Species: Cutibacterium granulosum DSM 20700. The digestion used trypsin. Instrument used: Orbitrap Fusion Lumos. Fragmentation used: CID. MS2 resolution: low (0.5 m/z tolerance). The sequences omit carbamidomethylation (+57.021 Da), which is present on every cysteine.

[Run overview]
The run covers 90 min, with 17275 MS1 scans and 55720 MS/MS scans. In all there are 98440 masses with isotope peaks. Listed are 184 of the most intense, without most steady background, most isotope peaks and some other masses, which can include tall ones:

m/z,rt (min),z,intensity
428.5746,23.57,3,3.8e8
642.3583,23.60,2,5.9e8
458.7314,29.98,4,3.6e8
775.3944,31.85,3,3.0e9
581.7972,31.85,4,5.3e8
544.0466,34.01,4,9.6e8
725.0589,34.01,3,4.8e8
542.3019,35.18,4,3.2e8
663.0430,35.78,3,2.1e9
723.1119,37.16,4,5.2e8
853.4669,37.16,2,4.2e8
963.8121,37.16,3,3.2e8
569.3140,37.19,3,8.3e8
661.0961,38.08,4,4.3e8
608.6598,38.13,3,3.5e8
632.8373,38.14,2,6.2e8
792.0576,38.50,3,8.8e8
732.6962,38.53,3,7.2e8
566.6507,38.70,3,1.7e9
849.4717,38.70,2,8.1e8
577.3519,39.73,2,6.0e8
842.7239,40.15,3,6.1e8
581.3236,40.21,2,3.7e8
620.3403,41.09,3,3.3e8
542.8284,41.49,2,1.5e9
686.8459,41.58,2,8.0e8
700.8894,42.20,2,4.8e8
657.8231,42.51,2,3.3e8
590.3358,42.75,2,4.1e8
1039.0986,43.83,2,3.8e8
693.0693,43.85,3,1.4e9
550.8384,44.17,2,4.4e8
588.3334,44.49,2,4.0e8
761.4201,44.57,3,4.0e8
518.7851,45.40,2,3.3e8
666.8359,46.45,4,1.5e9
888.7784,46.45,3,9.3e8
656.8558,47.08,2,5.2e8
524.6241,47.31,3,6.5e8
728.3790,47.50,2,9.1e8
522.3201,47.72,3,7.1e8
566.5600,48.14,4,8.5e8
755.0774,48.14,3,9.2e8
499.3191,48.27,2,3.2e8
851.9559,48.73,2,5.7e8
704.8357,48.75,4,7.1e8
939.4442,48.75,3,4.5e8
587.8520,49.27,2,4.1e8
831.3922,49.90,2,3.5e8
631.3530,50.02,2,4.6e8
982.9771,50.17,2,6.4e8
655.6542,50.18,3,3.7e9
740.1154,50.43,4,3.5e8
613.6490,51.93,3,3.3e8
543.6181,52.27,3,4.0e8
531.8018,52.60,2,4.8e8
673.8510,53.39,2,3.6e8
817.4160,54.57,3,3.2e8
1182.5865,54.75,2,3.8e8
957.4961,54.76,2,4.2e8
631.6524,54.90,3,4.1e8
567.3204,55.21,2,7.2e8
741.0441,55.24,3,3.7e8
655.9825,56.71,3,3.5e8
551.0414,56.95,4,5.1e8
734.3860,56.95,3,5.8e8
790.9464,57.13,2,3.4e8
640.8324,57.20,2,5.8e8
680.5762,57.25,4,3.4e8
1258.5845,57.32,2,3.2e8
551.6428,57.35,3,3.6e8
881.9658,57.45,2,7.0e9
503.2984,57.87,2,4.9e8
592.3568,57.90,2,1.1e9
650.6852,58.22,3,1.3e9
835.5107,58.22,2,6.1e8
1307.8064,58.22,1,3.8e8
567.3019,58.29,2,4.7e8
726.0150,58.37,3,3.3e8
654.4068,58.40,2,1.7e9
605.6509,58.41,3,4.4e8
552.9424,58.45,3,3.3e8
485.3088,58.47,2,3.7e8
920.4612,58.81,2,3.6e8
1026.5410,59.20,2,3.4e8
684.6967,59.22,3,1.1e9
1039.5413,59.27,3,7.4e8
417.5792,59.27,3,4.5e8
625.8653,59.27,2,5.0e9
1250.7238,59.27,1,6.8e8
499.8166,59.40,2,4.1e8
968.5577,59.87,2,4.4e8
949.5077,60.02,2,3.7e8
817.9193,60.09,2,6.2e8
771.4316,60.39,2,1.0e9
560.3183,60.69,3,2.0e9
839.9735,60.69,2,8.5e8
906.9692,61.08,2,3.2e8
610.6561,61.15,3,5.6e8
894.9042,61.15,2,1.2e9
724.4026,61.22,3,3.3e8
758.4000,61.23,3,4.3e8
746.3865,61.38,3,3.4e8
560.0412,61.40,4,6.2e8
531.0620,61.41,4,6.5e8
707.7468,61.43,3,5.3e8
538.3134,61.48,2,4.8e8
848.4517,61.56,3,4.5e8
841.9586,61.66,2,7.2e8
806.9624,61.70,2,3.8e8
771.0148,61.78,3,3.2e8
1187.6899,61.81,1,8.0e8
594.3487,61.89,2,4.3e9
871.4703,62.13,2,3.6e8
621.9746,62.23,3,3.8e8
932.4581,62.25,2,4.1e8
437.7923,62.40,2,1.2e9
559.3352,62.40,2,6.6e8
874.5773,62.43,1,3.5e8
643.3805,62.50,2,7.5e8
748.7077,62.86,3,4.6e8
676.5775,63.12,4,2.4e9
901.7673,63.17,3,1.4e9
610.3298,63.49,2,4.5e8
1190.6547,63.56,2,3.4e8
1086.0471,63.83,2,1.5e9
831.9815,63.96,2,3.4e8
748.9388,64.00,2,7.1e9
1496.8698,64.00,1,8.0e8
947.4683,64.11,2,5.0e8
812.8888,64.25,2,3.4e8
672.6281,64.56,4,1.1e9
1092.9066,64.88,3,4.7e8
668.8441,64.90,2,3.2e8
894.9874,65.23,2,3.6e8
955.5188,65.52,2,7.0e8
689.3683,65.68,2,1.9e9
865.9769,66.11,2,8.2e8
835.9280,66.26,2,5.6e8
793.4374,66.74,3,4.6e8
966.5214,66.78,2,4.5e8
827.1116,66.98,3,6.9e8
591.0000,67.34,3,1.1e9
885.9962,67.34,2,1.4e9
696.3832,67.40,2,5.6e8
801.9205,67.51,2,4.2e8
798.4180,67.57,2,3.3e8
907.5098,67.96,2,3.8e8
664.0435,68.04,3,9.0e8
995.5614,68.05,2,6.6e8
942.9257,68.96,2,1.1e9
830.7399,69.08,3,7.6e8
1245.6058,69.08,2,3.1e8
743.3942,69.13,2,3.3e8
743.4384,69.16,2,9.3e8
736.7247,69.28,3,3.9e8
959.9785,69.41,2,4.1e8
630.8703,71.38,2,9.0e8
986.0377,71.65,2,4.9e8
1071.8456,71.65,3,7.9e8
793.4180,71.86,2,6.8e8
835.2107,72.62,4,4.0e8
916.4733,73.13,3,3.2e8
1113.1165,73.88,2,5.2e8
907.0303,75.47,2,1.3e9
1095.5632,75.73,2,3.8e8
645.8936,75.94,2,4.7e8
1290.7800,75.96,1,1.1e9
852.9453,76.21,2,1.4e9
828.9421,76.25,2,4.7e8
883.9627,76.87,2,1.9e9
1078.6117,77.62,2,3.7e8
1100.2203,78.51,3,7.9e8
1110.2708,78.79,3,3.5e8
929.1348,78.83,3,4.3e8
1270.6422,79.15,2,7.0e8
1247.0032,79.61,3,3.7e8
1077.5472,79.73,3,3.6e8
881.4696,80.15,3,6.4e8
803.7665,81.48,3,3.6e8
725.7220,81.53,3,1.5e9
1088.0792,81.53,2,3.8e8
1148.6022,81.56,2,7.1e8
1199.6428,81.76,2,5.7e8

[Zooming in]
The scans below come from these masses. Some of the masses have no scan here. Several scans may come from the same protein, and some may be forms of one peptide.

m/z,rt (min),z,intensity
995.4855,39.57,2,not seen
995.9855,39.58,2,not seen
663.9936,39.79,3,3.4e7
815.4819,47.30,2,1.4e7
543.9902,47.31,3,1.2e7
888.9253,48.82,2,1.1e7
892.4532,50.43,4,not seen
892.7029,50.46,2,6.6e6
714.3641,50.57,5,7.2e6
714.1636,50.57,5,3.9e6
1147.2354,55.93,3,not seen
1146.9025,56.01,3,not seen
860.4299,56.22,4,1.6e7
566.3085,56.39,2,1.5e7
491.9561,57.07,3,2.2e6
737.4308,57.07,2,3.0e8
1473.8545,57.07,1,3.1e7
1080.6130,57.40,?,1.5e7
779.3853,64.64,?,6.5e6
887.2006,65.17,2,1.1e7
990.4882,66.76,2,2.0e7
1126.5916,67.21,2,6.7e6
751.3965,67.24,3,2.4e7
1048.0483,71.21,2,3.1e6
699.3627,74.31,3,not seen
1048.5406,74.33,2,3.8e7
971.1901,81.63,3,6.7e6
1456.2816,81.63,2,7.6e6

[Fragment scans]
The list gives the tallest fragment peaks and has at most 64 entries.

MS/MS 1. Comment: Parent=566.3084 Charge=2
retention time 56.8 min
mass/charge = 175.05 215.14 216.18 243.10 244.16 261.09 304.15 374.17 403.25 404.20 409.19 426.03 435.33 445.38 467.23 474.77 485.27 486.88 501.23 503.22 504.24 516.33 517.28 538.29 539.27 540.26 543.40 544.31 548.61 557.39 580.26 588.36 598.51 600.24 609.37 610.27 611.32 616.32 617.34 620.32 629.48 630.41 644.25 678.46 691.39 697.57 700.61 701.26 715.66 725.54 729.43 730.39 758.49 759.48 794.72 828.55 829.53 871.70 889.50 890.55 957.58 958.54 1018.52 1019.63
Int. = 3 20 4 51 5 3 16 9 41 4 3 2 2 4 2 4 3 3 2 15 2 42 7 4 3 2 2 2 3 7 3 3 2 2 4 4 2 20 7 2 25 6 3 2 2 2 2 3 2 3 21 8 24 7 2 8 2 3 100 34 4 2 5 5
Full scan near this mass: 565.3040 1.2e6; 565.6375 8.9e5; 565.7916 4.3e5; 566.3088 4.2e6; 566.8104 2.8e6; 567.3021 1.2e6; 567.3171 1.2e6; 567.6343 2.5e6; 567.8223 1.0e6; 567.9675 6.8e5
Sequence: IEMELIVER
Confidence in the match: almost certain
Ions assigned: 889.50: y7, 243.10: b2, 516.33: y4, 403.25: y3, 890.55: y7 13C, 629.48: y5, 758.49: y6, 729.43: b6, 616.32: b5, 215.14: a2, 304.15: y2, 503.22: b4, 374.17: b3, 730.39: b6 13C, 828.55: b7, 517.28: y4 13C, 617.34: b5 13C, 759.48: y6 13C, 557.39: parent-H2O++, 630.41: y5 13C, 1018.52: y8, 445.38: y7++, 404.20: y3 13C, 957.58: b8, 485.27: b4-H2O, 175.05: y1, 588.36: a5, 504.24: b4 13C, 958.54: b8 13C, 829.53: b7 13C

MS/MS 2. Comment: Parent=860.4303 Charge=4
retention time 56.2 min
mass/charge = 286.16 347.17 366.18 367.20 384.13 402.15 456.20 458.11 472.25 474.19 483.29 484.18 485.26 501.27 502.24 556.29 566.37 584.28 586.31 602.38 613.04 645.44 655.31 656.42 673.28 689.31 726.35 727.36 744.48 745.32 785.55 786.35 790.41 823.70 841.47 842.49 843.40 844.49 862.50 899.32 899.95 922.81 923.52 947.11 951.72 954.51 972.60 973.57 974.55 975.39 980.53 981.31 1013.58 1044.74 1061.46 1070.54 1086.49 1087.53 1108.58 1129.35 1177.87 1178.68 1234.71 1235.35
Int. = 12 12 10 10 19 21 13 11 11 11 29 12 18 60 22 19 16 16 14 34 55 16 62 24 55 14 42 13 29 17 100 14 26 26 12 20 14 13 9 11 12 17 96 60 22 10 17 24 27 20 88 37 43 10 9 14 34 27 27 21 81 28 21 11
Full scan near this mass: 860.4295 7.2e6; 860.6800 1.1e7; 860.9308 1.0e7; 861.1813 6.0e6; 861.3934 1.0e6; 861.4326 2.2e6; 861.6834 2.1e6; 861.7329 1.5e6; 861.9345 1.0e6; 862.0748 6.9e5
Sequence: SGAGEVTAADINPPASVTIHNPDLHIATLNDDGR
Confidence in the match: highly likely
Ions assigned: 785.55: y22+++, 980.53: y28+++, 655.31: b8-H2O, 501.27: b6, 613.04: y11++, 673.28: b8, 1013.58: y29+++, 726.35: b9-H2O, 1086.49: b12, 602.38: b7, 483.29: b6-H2O, 744.48: b9, 1087.53: b12 13C, 974.55: y9, 790.41: y7, 656.42: b8-H2O 13C, 502.24: b6 13C, 951.72: y17++, 402.15: b5, 975.39: y9 13C, 556.29: y10++, 972.60: b11, 745.32: b9 13C, 584.28: b7-H2O, 689.31: y6, 727.36: b9-H2O 13C, 484.18: b6-H2O 13C, 841.47: b10-H2O, 347.17: y3, 954.51: b11-H2O, 1044.74: y19++

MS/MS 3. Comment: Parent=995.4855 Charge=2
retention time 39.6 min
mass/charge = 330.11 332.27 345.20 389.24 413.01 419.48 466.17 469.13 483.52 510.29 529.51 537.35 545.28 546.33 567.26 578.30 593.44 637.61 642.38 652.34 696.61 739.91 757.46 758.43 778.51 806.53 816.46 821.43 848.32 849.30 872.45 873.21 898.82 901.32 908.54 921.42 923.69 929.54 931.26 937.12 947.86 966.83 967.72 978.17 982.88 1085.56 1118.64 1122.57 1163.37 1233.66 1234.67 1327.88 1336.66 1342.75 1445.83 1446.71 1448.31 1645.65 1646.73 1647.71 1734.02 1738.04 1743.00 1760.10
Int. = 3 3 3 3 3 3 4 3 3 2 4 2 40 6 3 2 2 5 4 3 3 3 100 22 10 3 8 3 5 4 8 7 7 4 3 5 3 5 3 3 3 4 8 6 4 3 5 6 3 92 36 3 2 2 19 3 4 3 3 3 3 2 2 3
Sequence: GRGYVSAALNEDPDAEIGR
Confidence in the match: highly likely
Ions assigned: 757.46: y7, 1233.66: b12, 545.28: y5, 1234.67: b12 13C, 758.43: y7 13C, 1445.83: b14, 872.45: y8, 546.33: y5 13C, 1118.64: b11, 642.38: y6-H2O, 1446.71: b14 13C, 345.20: y3

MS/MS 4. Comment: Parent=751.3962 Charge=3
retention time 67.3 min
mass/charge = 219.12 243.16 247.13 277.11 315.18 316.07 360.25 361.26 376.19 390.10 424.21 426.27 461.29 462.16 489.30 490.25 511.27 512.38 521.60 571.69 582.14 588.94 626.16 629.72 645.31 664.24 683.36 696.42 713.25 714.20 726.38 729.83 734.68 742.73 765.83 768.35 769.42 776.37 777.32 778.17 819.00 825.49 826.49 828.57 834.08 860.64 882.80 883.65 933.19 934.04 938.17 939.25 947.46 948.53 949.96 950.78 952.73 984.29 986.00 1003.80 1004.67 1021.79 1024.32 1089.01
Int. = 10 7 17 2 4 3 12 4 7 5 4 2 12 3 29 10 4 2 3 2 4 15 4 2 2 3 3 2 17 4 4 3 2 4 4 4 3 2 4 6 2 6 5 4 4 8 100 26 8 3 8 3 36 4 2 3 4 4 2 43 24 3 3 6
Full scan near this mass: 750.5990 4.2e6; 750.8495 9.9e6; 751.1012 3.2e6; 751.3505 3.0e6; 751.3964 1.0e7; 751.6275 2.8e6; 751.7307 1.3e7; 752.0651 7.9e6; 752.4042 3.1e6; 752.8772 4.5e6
Sequence: FVIEPLEPGFGYTVGN(deam)SLRR
Confidence in the match: about even
Ions assigned: 882.80: y16++, 1003.80: y18++, 947.46: y17++, 489.30: b4, 713.25: y13++, 247.13: b2, 588.94: y16+++, 360.25: b3, 461.29: a4, 219.12: a2, 490.25: b4 13C, 834.08: y15++, 361.26: b3 13C, 828.57: b7

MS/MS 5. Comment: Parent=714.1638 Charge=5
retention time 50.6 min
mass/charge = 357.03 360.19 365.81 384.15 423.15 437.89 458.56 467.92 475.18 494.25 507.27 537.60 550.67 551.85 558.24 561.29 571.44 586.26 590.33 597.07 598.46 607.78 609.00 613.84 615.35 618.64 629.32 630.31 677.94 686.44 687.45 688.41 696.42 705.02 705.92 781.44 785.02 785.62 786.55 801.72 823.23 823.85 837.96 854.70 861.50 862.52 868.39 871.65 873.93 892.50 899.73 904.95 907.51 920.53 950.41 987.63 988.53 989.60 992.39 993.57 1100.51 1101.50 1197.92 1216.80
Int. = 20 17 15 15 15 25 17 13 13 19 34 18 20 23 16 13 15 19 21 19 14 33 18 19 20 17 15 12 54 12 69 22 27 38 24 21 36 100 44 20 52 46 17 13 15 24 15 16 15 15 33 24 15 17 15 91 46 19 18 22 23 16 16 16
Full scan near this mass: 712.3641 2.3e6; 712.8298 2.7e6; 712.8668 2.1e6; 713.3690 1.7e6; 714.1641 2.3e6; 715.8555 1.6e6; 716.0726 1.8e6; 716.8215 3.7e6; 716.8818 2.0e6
Sequence: KSGAGEVTAADINPPASVTIHNPDLHIATLNDDGR
Confidence in the match: more likely than not
Ions assigned: 987.63: b11, 823.23: y23+++, 988.53: b11 13C, 705.02: b15++, 785.02: y22+++, 607.78: b13++, 1100.51: b12, 494.25: b11++, 1101.50: b12 13C, 558.24: y5-H2O, 861.50: y8, 365.81: b8++, 384.15: b5-NH3, 629.32: b7

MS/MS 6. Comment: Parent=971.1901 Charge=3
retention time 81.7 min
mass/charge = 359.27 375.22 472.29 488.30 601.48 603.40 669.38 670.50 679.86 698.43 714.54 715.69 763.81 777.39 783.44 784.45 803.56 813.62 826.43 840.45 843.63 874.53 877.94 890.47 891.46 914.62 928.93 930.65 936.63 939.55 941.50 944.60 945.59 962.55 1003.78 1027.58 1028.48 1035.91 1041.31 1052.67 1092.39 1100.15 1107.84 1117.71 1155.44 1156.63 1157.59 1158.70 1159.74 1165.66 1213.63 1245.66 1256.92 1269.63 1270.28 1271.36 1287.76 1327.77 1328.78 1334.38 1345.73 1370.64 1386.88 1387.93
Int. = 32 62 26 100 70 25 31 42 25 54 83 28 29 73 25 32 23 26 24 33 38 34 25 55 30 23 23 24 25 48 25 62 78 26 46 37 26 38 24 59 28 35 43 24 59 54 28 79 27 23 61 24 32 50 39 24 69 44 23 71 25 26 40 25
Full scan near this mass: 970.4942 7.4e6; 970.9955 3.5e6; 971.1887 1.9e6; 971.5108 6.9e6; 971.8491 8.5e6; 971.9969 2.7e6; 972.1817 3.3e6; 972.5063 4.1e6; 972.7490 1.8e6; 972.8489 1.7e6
Sequence: IEGVQHEFSTIEGVVEDVTEIILNLK
Confidence in the match: highly likely
Ions assigned: 714.54: b13++, 1269.63: b23++, 1035.91: b19++, 1027.58: b9, 1100.15: b20++, 763.81: b14++, 472.29: y8++, 813.62: b15++, 1370.64: b12, 1028.48: b9 13C, 877.94: b16++

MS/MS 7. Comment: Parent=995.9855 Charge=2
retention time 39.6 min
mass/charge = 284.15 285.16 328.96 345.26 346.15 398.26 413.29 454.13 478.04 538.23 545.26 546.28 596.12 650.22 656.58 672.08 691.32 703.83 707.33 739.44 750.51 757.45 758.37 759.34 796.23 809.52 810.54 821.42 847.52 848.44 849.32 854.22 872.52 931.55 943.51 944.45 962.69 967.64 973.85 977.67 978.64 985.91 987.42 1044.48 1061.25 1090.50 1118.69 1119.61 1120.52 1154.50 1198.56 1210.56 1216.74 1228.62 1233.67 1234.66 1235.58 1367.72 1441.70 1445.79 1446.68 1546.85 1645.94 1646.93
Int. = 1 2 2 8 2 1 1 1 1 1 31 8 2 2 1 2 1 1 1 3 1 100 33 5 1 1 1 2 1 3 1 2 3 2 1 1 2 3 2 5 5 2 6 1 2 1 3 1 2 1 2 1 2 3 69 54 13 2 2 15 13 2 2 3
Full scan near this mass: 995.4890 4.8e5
Sequence: GRGYVSAALNEDPDAEIGR selected as M+1
Confidence in the match: highly likely
Ions assigned: 757.45: y7, 1233.67: b12, 1234.66: b12 13C, 758.37: y7 13C, 545.26: y5, 1445.79: b14, 1446.68: b14 13C, 546.28: y5 13C, 345.26: y3, 1118.69: b11, 1646.93: b16 13C, 739.44: y7-H2O, 1228.62: y11, 872.52: y8, 1645.94: b16, 1119.61: b11 13C

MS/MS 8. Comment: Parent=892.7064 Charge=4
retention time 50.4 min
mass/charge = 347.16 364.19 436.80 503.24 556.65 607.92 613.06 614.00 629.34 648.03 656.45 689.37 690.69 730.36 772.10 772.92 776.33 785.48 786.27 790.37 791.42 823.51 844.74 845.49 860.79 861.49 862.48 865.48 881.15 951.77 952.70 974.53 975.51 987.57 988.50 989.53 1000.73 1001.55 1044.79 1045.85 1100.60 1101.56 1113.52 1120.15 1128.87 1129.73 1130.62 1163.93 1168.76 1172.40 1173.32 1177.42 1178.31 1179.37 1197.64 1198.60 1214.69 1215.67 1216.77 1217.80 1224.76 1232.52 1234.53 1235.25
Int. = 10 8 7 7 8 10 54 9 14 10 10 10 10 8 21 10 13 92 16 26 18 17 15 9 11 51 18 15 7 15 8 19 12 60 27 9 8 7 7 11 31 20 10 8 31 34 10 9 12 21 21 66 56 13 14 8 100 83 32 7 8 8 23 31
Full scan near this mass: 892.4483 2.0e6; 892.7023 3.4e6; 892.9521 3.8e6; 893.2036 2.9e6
Against scan 2, the neutral mass is about 129.10 Da heavier. Recurring here: that scan's y3, y6, y7, y9, y11++ and y22+++.
Sequence: KSGAGEVTAADINPPASVTIHN(deam)PDLHIATLNDDGR
Confidence in the match: about even
Competing matches: KSGAGEVTAADINPPASVTIHNPDLHIATLNDDGR selected as M+1 (less likely)
Either deamidation, or the instrument picked a heavier isotope.
Ions assigned for the first candidate: 1214.69: b13, 785.48: y22+++, 1215.67: b13 13C, 1177.42: y22++, 987.57: b11, 613.06: y11++, 861.49: y8, 1100.60: b12, 1128.87: y21++, 988.50: b11 13C, 790.37: y7, 1234.53: y23++, 1101.56: b12 13C, 974.53: y9, 862.48: y8 13C, 823.51: y23+++, 629.34: b7, 1197.64: b13-NH3, 1168.76: y22-H2O++, 975.51: y9 13C, 607.92: b13++, 689.37: y6, 347.16: y3, 656.45: b14++, 730.36: b8, 1120.15: y21-H2O++, 1198.60: b13-NH3 13C, 1224.76: y11, 436.80: b10++

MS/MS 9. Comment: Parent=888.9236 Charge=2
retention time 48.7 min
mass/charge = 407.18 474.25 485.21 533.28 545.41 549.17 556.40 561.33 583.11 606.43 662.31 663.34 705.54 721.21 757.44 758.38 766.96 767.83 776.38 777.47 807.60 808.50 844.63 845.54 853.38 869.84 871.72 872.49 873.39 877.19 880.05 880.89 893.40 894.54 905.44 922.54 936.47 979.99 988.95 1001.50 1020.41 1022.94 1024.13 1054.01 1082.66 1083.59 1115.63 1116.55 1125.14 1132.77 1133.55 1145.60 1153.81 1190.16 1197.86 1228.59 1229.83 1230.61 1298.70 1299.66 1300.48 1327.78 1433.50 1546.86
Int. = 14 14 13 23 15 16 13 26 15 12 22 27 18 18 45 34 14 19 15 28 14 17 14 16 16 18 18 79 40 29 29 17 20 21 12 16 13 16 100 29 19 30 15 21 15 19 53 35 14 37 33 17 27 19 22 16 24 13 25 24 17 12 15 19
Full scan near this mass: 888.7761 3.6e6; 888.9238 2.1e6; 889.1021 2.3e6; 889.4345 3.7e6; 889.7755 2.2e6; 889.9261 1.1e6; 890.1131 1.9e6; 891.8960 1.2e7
Against scan 3, the neutral mass is about 213.12 Da lighter. Recurring here: that scan's y5, y7 and y8. Moved by the same mass: scan 3's b11 to 905.44 (b9 here), b12 to 1020.41 (b10 here).
Sequence: GYVSAALNEDPDAEIGR
Confidence in the match: almost certain
Ions assigned: 872.49: y8, 1115.63: y10, 757.44: y7, 873.39: y8 13C, 1116.55: y10 13C, 880.05: parent-H2O++, 1001.50: y9, 1299.66: y12, 662.31: b7, 1020.41: b10, 1300.48: y12 13C, 1228.59: y11, 549.17: b6, 545.41: y5, 776.38: b8, 474.25: y4, 407.18: b4, 905.44: b9

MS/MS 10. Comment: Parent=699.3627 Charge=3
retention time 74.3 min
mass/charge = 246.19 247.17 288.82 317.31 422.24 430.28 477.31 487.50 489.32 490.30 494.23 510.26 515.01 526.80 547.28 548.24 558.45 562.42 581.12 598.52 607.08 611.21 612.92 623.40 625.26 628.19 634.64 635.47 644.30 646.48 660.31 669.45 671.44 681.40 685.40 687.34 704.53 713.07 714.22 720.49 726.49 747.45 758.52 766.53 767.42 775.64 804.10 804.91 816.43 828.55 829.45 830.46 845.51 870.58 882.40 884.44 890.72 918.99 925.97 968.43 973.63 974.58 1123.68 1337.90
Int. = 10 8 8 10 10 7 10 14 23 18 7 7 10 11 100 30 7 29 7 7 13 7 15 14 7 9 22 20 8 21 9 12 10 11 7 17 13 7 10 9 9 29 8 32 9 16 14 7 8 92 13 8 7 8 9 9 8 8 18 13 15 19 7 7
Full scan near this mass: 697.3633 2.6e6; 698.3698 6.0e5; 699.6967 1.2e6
Sequence: FVIEPLEPGFGYTVGN(deam)SLR
Confidence in the match: highly likely
Ions assigned: 547.28: y5, 828.55: b7, 766.53: b14-H2O++, 548.24: y5 13C, 747.45: y7, 489.32: b4, 646.48: y6, 775.64: b14++, 804.10: b15++, 829.45: b7 13C, 681.40: b6-H2O, 671.44: a6

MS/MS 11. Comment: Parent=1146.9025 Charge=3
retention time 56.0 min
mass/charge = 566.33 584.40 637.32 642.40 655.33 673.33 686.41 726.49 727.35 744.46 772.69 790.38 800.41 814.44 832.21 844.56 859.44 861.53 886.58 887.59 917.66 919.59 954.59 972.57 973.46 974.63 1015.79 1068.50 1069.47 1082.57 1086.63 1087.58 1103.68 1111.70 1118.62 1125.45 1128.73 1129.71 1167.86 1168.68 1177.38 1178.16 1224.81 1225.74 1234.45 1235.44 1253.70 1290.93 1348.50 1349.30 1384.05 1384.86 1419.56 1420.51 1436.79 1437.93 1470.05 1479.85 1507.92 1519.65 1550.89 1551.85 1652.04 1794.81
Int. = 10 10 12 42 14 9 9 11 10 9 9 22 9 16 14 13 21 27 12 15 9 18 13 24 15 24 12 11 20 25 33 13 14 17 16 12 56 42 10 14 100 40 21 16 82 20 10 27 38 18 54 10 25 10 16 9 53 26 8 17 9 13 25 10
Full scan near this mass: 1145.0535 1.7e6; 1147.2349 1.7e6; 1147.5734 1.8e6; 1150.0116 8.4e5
The same neutral mass as scan 2, at another charge and at about the same time. Shared peaks include scan 2's b8, b9, b11, b12, y7 and y9.
Sequence: SGAGEVTAADINPPASVTIHNPDLHIATLNDDGR
Confidence in the match: almost certain
Ions assigned: 1177.38: y22++, 1234.45: y23++, 1128.73: y21++, 1384.05: y26++, 1470.05: y28++, 1348.50: y25++, 1086.63: b12, 861.53: y8, 1290.93: y24++, 1419.56: y27++, 974.63: y9, 972.57: b11, 790.38: y7, 1224.81: y11, 859.44: b10, 1519.65: y29++, 1111.70: y10, 1436.79: y13, 1225.74: y11 13C, 973.46: b11 13C, 655.33: b8-H2O, 844.56: y15++ or y8-NH3, 1087.58: b12 13C, 954.59: b11-H2O, 726.49: b9-H2O, 584.40: b7-H2O, 744.46: b9, 673.33: b8, 1437.93: y13 13C, 1550.89: y14

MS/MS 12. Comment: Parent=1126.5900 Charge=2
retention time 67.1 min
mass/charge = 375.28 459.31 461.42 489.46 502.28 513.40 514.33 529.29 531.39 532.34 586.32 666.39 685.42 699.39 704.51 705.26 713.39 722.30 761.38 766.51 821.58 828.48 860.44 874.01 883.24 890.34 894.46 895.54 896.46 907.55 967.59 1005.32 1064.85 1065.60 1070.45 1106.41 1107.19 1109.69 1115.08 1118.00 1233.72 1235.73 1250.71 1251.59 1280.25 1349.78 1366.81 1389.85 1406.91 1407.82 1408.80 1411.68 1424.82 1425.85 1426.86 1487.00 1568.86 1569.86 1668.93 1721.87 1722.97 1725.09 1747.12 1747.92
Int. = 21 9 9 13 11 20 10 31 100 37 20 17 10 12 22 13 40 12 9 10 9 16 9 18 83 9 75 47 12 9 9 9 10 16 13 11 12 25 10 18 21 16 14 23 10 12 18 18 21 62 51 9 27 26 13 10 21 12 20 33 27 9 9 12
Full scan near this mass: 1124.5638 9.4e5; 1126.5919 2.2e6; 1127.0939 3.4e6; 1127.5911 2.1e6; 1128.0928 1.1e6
Sequence: FVIEPLEPGFGYTVGN(deam)SLRR
Confidence in the match: more likely than not
Ions assigned: 531.39: y4, 1407.82: y13-NH3, 1408.80: y13-NH3 13C, 532.34: y4 13C, 1721.87: b16, 1722.97: b16 13C, 1424.82: y13, 1425.85: y13 13C, 513.40: y4-H2O, 586.32: b5, 828.48: b7, 489.46: b4, 1349.78: b12, 699.39: b6, 685.42: y6-H2O, 907.55: b8-H2O, 461.42: a4

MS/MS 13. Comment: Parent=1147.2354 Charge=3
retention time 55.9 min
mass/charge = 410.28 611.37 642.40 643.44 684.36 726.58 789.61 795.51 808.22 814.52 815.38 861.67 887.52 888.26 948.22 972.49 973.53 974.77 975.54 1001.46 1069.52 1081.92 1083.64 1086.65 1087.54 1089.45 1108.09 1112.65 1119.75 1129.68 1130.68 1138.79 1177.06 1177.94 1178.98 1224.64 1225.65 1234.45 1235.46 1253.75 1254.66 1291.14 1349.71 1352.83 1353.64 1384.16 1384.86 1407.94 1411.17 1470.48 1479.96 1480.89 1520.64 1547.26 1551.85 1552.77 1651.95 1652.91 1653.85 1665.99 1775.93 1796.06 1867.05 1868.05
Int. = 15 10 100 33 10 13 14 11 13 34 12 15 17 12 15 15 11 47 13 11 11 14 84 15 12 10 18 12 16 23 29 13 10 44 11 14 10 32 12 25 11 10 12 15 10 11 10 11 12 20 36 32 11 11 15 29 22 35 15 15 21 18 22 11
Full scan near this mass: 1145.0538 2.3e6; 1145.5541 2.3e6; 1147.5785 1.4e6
Compared with scan 11, the neutral mass is about 1.00 Da heavier. Shared peaks include scan 11's b11, b12, y23++, y24++, y26++ and y28++.
Sequence: SGAGEVTAADINPPASVTIHNPDLHIATLN(deam)DDGR
Confidence in the match: more likely than not
Competing matches: SGAGEVTAADINPPASVTIHN(deam)PDLHIATLNDDGR (less likely)
Same sequence; the site is what is uncertain.
Ions assigned for the first candidate: 1177.94: y22++, 1234.45: y23++, 1470.48: y28++, 1108.09: b23++, 1551.85: y14, 972.49: b11, 1086.65: b12, 1112.65: y10, 1087.54: b12 13C, 1001.46: y18++, 1384.16: y26++, 973.53: b11 13C, 1547.26: b31++, 1069.52: b12-NH3, 1089.45: b33+++, 1291.14: y24++

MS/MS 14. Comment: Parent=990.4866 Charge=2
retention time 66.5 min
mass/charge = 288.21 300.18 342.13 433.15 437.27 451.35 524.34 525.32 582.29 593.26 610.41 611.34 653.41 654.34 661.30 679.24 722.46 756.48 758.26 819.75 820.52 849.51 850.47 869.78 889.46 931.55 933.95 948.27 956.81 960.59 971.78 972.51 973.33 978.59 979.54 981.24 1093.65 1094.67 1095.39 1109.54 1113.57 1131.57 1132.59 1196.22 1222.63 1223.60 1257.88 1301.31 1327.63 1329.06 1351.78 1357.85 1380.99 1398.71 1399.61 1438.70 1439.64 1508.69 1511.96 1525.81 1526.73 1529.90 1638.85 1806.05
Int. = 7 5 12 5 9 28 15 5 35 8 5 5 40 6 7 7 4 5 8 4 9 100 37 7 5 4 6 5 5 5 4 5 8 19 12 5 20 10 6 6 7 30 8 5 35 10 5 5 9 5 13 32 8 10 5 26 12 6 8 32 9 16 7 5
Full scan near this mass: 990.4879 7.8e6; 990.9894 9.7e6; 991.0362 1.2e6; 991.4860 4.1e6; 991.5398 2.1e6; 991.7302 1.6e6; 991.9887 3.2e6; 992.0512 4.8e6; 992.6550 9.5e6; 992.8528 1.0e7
Sequence: ELVLSSEEDEPVAMYLR
Confidence in the match: almost certain
Ions assigned: 849.51: y7, 653.41: y5, 850.47: y7 13C, 1222.63: y10, 582.29: y4, 1525.81: y13, 1131.57: b10, 451.35: y3, 1438.70: y12, 1093.65: y9, 978.59: y8, 1529.90: b14, 524.34: b5-H2O, 1351.78: y11, 342.13: b3, 1439.64: y12 13C, 979.54: y8 13C, 1223.60: y10 13C, 1094.67: y9 13C, 1398.71: b13, 437.27: b4-H2O, 1526.73: y13 13C, 1327.63: b12, 758.26: b7, 1132.59: b10 13C, 1113.57: b10-H2O, 288.21: y2, 1638.85: y14, 654.34: y5 13C, 1508.69: y13-NH3, 960.59: y8-H2O, 1806.05: b16, 611.34: b6-H2O, 1399.61: b13 13C

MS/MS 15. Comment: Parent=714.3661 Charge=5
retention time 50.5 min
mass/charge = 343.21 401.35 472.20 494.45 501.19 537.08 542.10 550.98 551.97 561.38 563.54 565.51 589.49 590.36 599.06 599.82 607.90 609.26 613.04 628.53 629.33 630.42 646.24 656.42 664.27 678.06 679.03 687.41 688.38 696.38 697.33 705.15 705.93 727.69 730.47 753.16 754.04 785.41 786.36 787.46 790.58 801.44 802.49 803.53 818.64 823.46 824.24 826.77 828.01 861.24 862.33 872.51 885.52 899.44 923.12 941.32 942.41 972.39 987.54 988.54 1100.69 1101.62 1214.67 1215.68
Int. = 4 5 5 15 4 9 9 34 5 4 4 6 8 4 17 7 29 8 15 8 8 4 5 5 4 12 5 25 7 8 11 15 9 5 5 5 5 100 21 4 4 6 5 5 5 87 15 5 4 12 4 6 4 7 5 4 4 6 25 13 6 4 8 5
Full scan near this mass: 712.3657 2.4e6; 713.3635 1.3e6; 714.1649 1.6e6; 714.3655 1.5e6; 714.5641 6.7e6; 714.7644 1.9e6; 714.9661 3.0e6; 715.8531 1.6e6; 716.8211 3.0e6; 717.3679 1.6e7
Sequence: KSGAGEVTAADINPPASVTIHNPDLHIATLNDDGR selected as M+1
Confidence in the match: highly likely
Ions assigned: 785.41: y22+++, 823.46: y23+++, 550.98: b12++, 607.90: b13++, 987.54: b11, 494.45: b11++, 613.04: y11++, 705.15: b15++, 988.54: b11 13C, 861.24: y8 or y24+++, 1214.67: b13, 629.33: b7, 1100.69: b12, 872.51: b10, 801.44: b9, 1215.68: b13 13C, 730.47: b8, 1101.62: b12 13C, 790.58: y7, 630.42: b7 13C

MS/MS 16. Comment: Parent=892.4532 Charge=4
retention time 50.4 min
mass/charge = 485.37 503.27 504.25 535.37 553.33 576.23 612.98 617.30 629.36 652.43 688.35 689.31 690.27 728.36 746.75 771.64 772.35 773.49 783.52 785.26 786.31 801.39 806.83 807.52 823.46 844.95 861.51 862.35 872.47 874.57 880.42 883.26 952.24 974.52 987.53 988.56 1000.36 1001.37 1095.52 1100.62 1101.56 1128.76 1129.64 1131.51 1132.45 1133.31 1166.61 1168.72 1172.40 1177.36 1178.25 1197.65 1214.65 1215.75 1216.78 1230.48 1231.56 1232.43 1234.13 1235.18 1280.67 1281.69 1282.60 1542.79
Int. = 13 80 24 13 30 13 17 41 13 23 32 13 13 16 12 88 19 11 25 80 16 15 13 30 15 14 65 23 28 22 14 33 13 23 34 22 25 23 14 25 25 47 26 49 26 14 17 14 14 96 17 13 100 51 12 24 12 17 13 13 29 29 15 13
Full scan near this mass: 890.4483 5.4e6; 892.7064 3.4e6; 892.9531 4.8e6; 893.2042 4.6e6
Against scan 2, this peptide measures about 128.09 Da heavier. The peaks in common include scan 2's y9, y11++ and y22+++. Moved by the same mass: that scan's b6 to 629.36 (b7 here), b8 to 801.39 (b9 here), b9 to 872.47 (b10 here), b11 to 1100.62 (b12 here), b12 to 1214.65 (b13 here).
Sequence: KSGAGEVTAADINPPASVTIHNPDLHIATLNDDGR
Confidence in the match: highly likely
Ions assigned: 1214.65: b13, 1177.36: y22++, 785.26: y22+++, 861.51: y8, 1215.75: b13 13C, 1128.76: y21++, 987.53: b11, 872.47: b10, 1100.62: b12, 974.52: y9, 862.35: y8 13C, 988.56: b11 13C, 772.35: y7-H2O, 612.98: y11++, 823.46: y23+++, 801.39: b9, 1172.40: b24++, 576.23: y5, 629.36: b7, 1234.13: y23++, 1197.65: b13-NH3, 773.49: y7-H2O 13C

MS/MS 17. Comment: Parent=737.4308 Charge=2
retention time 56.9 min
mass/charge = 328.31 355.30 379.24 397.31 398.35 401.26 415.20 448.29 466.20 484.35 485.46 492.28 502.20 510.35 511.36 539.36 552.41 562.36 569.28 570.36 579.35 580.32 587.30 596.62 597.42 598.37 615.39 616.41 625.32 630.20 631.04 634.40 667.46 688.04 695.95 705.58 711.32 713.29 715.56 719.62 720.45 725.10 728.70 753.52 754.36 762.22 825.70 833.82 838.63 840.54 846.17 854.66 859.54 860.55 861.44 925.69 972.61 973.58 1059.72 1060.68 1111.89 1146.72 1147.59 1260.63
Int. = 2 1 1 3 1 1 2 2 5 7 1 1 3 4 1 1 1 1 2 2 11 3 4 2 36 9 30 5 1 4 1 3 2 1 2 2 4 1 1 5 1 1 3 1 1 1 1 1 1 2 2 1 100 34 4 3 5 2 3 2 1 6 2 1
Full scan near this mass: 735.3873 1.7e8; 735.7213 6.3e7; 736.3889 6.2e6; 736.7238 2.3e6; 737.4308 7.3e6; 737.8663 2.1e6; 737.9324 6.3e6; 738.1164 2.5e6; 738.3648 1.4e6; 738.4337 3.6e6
Sequence: TLLSSIPGASVTSIK
Confidence in the match: almost certain
Ions assigned: 859.54: y9, 597.42: b6-H2O, 860.55: y9 13C, 615.39: b6, 598.37: b6-H2O 13C, 484.35: b5-H2O, 1146.72: y12, 972.61: y10, 728.70: parent-H2O++, 397.31: b4-H2O, 1059.72: y11, 634.40: y6, 502.20: b5, 840.54: b9, 415.20: b4, 1060.68: y11 13C, 705.58: y7, 1147.59: y12 13C, 973.58: y10 13C, 485.46: b5-H2O 13C, 398.35: b4-H2O 13C

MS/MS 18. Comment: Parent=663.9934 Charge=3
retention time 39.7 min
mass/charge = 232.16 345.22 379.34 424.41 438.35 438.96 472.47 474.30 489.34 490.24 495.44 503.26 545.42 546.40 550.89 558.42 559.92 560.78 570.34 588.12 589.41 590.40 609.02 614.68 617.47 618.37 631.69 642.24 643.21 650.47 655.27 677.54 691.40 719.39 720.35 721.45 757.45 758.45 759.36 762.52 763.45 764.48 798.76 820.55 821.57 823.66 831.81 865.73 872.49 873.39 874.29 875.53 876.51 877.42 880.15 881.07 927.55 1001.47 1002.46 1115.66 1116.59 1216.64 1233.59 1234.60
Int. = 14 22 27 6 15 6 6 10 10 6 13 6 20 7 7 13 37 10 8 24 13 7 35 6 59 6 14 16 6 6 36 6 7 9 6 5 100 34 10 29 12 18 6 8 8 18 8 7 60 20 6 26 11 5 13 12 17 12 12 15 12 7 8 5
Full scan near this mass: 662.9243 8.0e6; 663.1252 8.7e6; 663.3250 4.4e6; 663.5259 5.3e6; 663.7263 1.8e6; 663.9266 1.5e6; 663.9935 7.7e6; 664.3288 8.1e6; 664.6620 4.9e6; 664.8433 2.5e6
The same neutral mass as scan 3, at another charge and at about the same time. Shared peaks include that scan's b12, y3, y5, y7 and y8.
Sequence: GRGYVSAALNEDPDAEIGR
Confidence in the match: almost certain
Ions assigned: 757.45: y7, 872.49: y8, 617.47: b12++, 559.92: b11++, 758.45: y7 13C, 762.52: b8, 379.34: y7++, 875.53: b9, 345.22: y3, 873.39: y8 13C, 545.42: y5, 823.66: b16++, 438.35: b9++, 1115.66: y10, 232.16: y2, 558.42: y10++, 880.15: b17++ or y17-H2O++, 495.44: b10++, 1001.47: y9, 763.45: b8 13C, 1116.59: y10 13C, 876.51: b9 13C, 474.30: y4, 1233.59: b12, 550.89: b11-H2O++, 691.40: b7, 546.40: y5 13C, 1216.64: b12-NH3, 650.47: y12++, 1234.60: b12 13C

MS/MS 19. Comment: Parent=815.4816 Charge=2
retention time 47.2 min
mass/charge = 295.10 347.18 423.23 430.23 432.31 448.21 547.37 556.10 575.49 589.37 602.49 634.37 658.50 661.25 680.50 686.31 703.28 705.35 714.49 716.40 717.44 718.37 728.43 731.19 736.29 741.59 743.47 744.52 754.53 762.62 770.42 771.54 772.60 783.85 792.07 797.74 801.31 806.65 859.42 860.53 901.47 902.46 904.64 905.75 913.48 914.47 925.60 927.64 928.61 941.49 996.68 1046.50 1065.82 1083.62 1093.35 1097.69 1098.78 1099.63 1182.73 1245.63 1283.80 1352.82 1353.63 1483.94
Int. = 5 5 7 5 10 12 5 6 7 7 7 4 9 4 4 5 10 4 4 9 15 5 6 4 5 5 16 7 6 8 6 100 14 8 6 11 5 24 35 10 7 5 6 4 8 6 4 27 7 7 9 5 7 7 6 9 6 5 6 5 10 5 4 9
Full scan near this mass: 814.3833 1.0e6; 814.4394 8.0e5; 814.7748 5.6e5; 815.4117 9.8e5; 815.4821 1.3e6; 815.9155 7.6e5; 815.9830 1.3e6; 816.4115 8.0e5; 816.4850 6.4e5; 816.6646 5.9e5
Relative to scan 17, this peptide measures about 156.10 Da heavier. Shared peaks include scan 17's y6, y7 and y9. Moved by the same mass: scan 17's b5 to 658.50 (b6 here), b6 to 771.54 (b7 here), b9 to 996.68 (b10 here).
Sequence: RTLLSSIPGASVTSIK
Confidence in the match: almost certain
Ions assigned: 771.54: b7, 859.42: y9, 806.65: parent-H2O++, 743.47: a7, 772.60: b7 13C, 448.21: y4, 1283.80: b13, 860.53: y9 13C, 658.50: b6, 996.68: b10, 1483.94: b15, 762.62: y8, 1065.82: b11-H2O, 1083.62: b11, 754.53: b7-NH3, 1182.73: b12, 547.37: y5, 347.18: y3, 1352.82: b14-H2O, 925.60: b9, 634.37: y6, 705.35: y7, 1353.63: b14-H2O 13C

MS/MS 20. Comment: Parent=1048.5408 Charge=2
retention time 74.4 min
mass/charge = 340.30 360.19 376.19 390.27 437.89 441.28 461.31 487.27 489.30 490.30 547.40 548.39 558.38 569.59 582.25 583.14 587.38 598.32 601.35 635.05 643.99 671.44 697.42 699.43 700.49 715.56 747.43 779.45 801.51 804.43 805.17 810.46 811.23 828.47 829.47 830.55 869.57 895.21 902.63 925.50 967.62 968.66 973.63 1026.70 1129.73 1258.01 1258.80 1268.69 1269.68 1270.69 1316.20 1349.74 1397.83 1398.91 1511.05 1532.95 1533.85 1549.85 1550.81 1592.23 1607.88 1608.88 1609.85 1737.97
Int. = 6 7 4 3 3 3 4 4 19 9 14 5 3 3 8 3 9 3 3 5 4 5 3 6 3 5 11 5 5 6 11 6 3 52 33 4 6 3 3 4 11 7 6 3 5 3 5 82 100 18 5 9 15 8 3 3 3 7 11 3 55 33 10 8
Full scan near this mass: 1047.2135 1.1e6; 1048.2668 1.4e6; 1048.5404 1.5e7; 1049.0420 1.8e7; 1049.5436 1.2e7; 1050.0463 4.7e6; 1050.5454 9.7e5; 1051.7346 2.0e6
The same neutral mass as scan 10, in a different charge state and at about the same time. The peaks in common include that scan's b4, b7, y5 and y7.
Sequence: FVIEPLEPGFGYTVGN(deam)SLR
Confidence in the match: more likely than not
Ions assigned: 1268.69: y12, 1607.88: y15, 828.47: b7, 829.47: b7 13C, 1608.88: y15 13C, 489.30: b4, 1397.83: y13, 547.40: y5, 747.43: y7, 967.62: y9, 1349.74: b12, 490.30: y4, 1398.91: y13 13C, 968.66: y9 13C, 1549.85: b14, 360.19: b3, 804.43: y15++, 699.43: b6, 810.46: b7-H2O, 548.39: y5 13C, 635.05: y12++, 671.44: a6, 1129.73: b10, 461.31: a4, 558.38: a5, 700.49: b6 13C

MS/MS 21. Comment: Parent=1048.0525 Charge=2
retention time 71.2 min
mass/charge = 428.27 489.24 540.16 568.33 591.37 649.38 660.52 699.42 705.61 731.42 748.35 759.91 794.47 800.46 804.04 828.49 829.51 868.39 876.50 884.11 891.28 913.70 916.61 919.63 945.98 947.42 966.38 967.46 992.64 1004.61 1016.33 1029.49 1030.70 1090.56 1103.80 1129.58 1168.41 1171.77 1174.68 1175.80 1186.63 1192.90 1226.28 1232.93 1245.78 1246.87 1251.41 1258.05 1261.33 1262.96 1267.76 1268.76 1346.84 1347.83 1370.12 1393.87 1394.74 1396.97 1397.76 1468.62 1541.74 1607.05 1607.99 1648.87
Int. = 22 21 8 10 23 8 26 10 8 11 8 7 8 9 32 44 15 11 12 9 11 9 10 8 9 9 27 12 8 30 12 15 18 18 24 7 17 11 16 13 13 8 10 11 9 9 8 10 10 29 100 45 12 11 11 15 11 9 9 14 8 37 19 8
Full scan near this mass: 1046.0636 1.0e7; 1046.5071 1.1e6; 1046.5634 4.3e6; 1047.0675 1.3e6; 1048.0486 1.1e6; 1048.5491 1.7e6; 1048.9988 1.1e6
Sequence: FVIEPLEPGFGYTVGNSLR
Confidence in the match: highly likely
Ions assigned: 1267.76: y12, 1268.76: y12 13C, 828.49: b7, 1607.05: y15, 804.04: y15++, 966.38: y9, 489.24: y4 or b4, 1607.99: y15 13C, 829.51: b7 13C, 1186.63: b11, 967.46: y9 13C, 868.39: y16++, 568.33: b5-H2O, 699.42: b6, 800.46: a7, 1129.58: b10

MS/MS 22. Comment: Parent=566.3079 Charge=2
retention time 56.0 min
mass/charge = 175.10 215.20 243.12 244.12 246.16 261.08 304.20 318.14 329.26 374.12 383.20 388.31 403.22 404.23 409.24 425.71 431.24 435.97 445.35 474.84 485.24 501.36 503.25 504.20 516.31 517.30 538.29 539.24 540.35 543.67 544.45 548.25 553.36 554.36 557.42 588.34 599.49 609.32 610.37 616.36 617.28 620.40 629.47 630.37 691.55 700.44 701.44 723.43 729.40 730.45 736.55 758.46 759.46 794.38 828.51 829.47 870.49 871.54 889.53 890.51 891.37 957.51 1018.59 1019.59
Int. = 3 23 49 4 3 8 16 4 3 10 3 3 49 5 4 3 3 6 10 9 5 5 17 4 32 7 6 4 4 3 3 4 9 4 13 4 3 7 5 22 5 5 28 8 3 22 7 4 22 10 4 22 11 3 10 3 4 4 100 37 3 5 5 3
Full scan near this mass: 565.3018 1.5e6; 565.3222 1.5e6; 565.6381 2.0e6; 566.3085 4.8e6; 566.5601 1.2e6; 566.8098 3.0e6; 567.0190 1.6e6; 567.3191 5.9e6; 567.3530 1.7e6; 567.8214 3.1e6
Same precursor as scan 1. Recurring here: scan 1's y2, y3, y4, y5, y6, y7, y7++ and y8.
Sequence: IEMELIVER
Confidence in the match: almost certain
Ions assigned: 889.53: y7, 243.12: b2, 403.22: y3, 890.51: y7 13C, 516.31: y4, 629.47: y5, 215.20: a2, 616.36: b5, 758.46: y6, 729.40: b6, 503.25: b4, 304.20: y2, 557.42: parent-H2O++, 759.46: y6 13C, 730.45: b6 13C, 374.12: b3, 828.51: b7, 445.35: y7++, 630.37: y5 13C, 517.30: y4 13C, 617.28: b5 13C, 485.24: b4-H2O, 404.23: y3 13C, 1018.59: y8, 957.51: b8, 588.34: a5, 504.20: b4 13C, 829.47: b7 13C, 175.10: y1, 1019.59: y8 13C

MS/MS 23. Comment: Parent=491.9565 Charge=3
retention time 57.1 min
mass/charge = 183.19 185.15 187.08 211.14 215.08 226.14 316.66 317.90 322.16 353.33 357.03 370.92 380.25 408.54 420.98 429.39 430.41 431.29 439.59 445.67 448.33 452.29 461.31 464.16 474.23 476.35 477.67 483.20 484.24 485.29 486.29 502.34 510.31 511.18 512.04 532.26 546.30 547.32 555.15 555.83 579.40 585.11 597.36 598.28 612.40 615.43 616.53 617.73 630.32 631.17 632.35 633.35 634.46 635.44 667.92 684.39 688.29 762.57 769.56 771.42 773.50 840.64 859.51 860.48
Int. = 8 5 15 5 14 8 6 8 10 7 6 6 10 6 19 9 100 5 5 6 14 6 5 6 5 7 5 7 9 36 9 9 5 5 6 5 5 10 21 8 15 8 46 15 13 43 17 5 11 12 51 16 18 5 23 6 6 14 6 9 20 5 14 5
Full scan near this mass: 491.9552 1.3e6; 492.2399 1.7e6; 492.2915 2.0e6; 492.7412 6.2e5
The same neutral mass as scan 17, at another charge and at about the same time. Shared peaks include scan 17's b5, b6, b9, y6 and y9.
Sequence: TLLSSIPGASVTSIK
Confidence in the match: almost certain
Ions assigned: 430.41: y9++, 597.36: b6-H2O, 615.43: b6, 420.98: b9++, 634.46: y6, 616.53: b6 13C, 598.28: b6-H2O 13C, 859.51: y9, 215.08: b2, 762.57: y8, 448.33: y4, 630.32: y13++, 547.32: y5, 484.24: b5-H2O, 502.34: b5, 317.90: y6++, 353.33: y7++, 769.56: b8, 840.64: b9, 635.44: y6 13C, 860.48: y9 13C

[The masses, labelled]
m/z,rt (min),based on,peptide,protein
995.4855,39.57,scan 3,GRGYVSAALNEDPDAEIGR,rpoA
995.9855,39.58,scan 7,GRGYVSAALNEDPDAEIGR selected as M+1,rpoA
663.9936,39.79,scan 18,GRGYVSAALNEDPDAEIGR,rpoA
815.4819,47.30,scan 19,RTLLSSIPGASVTSIK,rpoA
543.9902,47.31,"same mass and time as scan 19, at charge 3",RTLLSSIPGASVTSIK,rpoA
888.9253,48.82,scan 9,GYVSAALNEDPDAEIGR,rpoA
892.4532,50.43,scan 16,KSGAGEVTAADINPPASVTIHNPDLHIATLNDDGR,rpoA
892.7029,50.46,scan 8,KSGAGEVTAADINPPASVTIHN(deam)PDLHIATLNDDGR (uncertain),rpoA
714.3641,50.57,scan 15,KSGAGEVTAADINPPASVTIHNPDLHIATLNDDGR selected as M+1,rpoA
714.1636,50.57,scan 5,KSGAGEVTAADINPPASVTIHNPDLHIATLNDDGR (uncertain),"rpoA, if the peptide is right"
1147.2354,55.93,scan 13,SGAGEVTAADINPPASVTIHNPDLHIATLN(deam)DDGR (uncertain),"rpoA, if the peptide is right"
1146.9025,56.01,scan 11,SGAGEVTAADINPPASVTIHNPDLHIATLNDDGR,rpoA
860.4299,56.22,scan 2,SGAGEVTAADINPPASVTIHNPDLHIATLNDDGR,rpoA
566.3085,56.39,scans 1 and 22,IEMELIVER,rpoA
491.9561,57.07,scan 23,TLLSSIPGASVTSIK,rpoA
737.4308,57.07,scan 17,TLLSSIPGASVTSIK,rpoA
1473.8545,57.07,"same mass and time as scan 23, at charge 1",TLLSSIPGASVTSIK,rpoA
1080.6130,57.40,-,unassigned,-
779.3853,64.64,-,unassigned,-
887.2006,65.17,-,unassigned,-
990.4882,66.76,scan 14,ELVLSSEEDEPVAMYLR,rpoA
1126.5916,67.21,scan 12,FVIEPLEPGFGYTVGN(deam)SLRR (uncertain),"rpoA, if the peptide is right"
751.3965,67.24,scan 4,FVIEPLEPGFGYTVGN(deam)SLRR (uncertain),"rpoA, if the peptide is right"
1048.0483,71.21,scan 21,FVIEPLEPGFGYTVGNSLR,rpoA
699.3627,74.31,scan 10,FVIEPLEPGFGYTVGN(deam)SLR,rpoA
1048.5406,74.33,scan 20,FVIEPLEPGFGYTVGN(deam)SLR (uncertain),"rpoA, if the peptide is right"
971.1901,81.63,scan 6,IEGVQHEFSTIEGVVEDVTEIILNLK,rpoA
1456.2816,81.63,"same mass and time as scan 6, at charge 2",IEGVQHEFSTIEGVVEDVTEIILNLK,rpoA

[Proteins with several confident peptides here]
- Scans 1, 2, 3, 6, 7, 8, 9, 10, 11, 14, 15, 16, 17, 18, 19, 21, 22 and 23: 10 peptides of DNA-directed RNA polymerase subunit alpha (rpoA, A0A9X5R4P3). These scans cover residues 21-161 of its 345 residues. Scans 4, 5, 12, 13 and 20 may belong here too.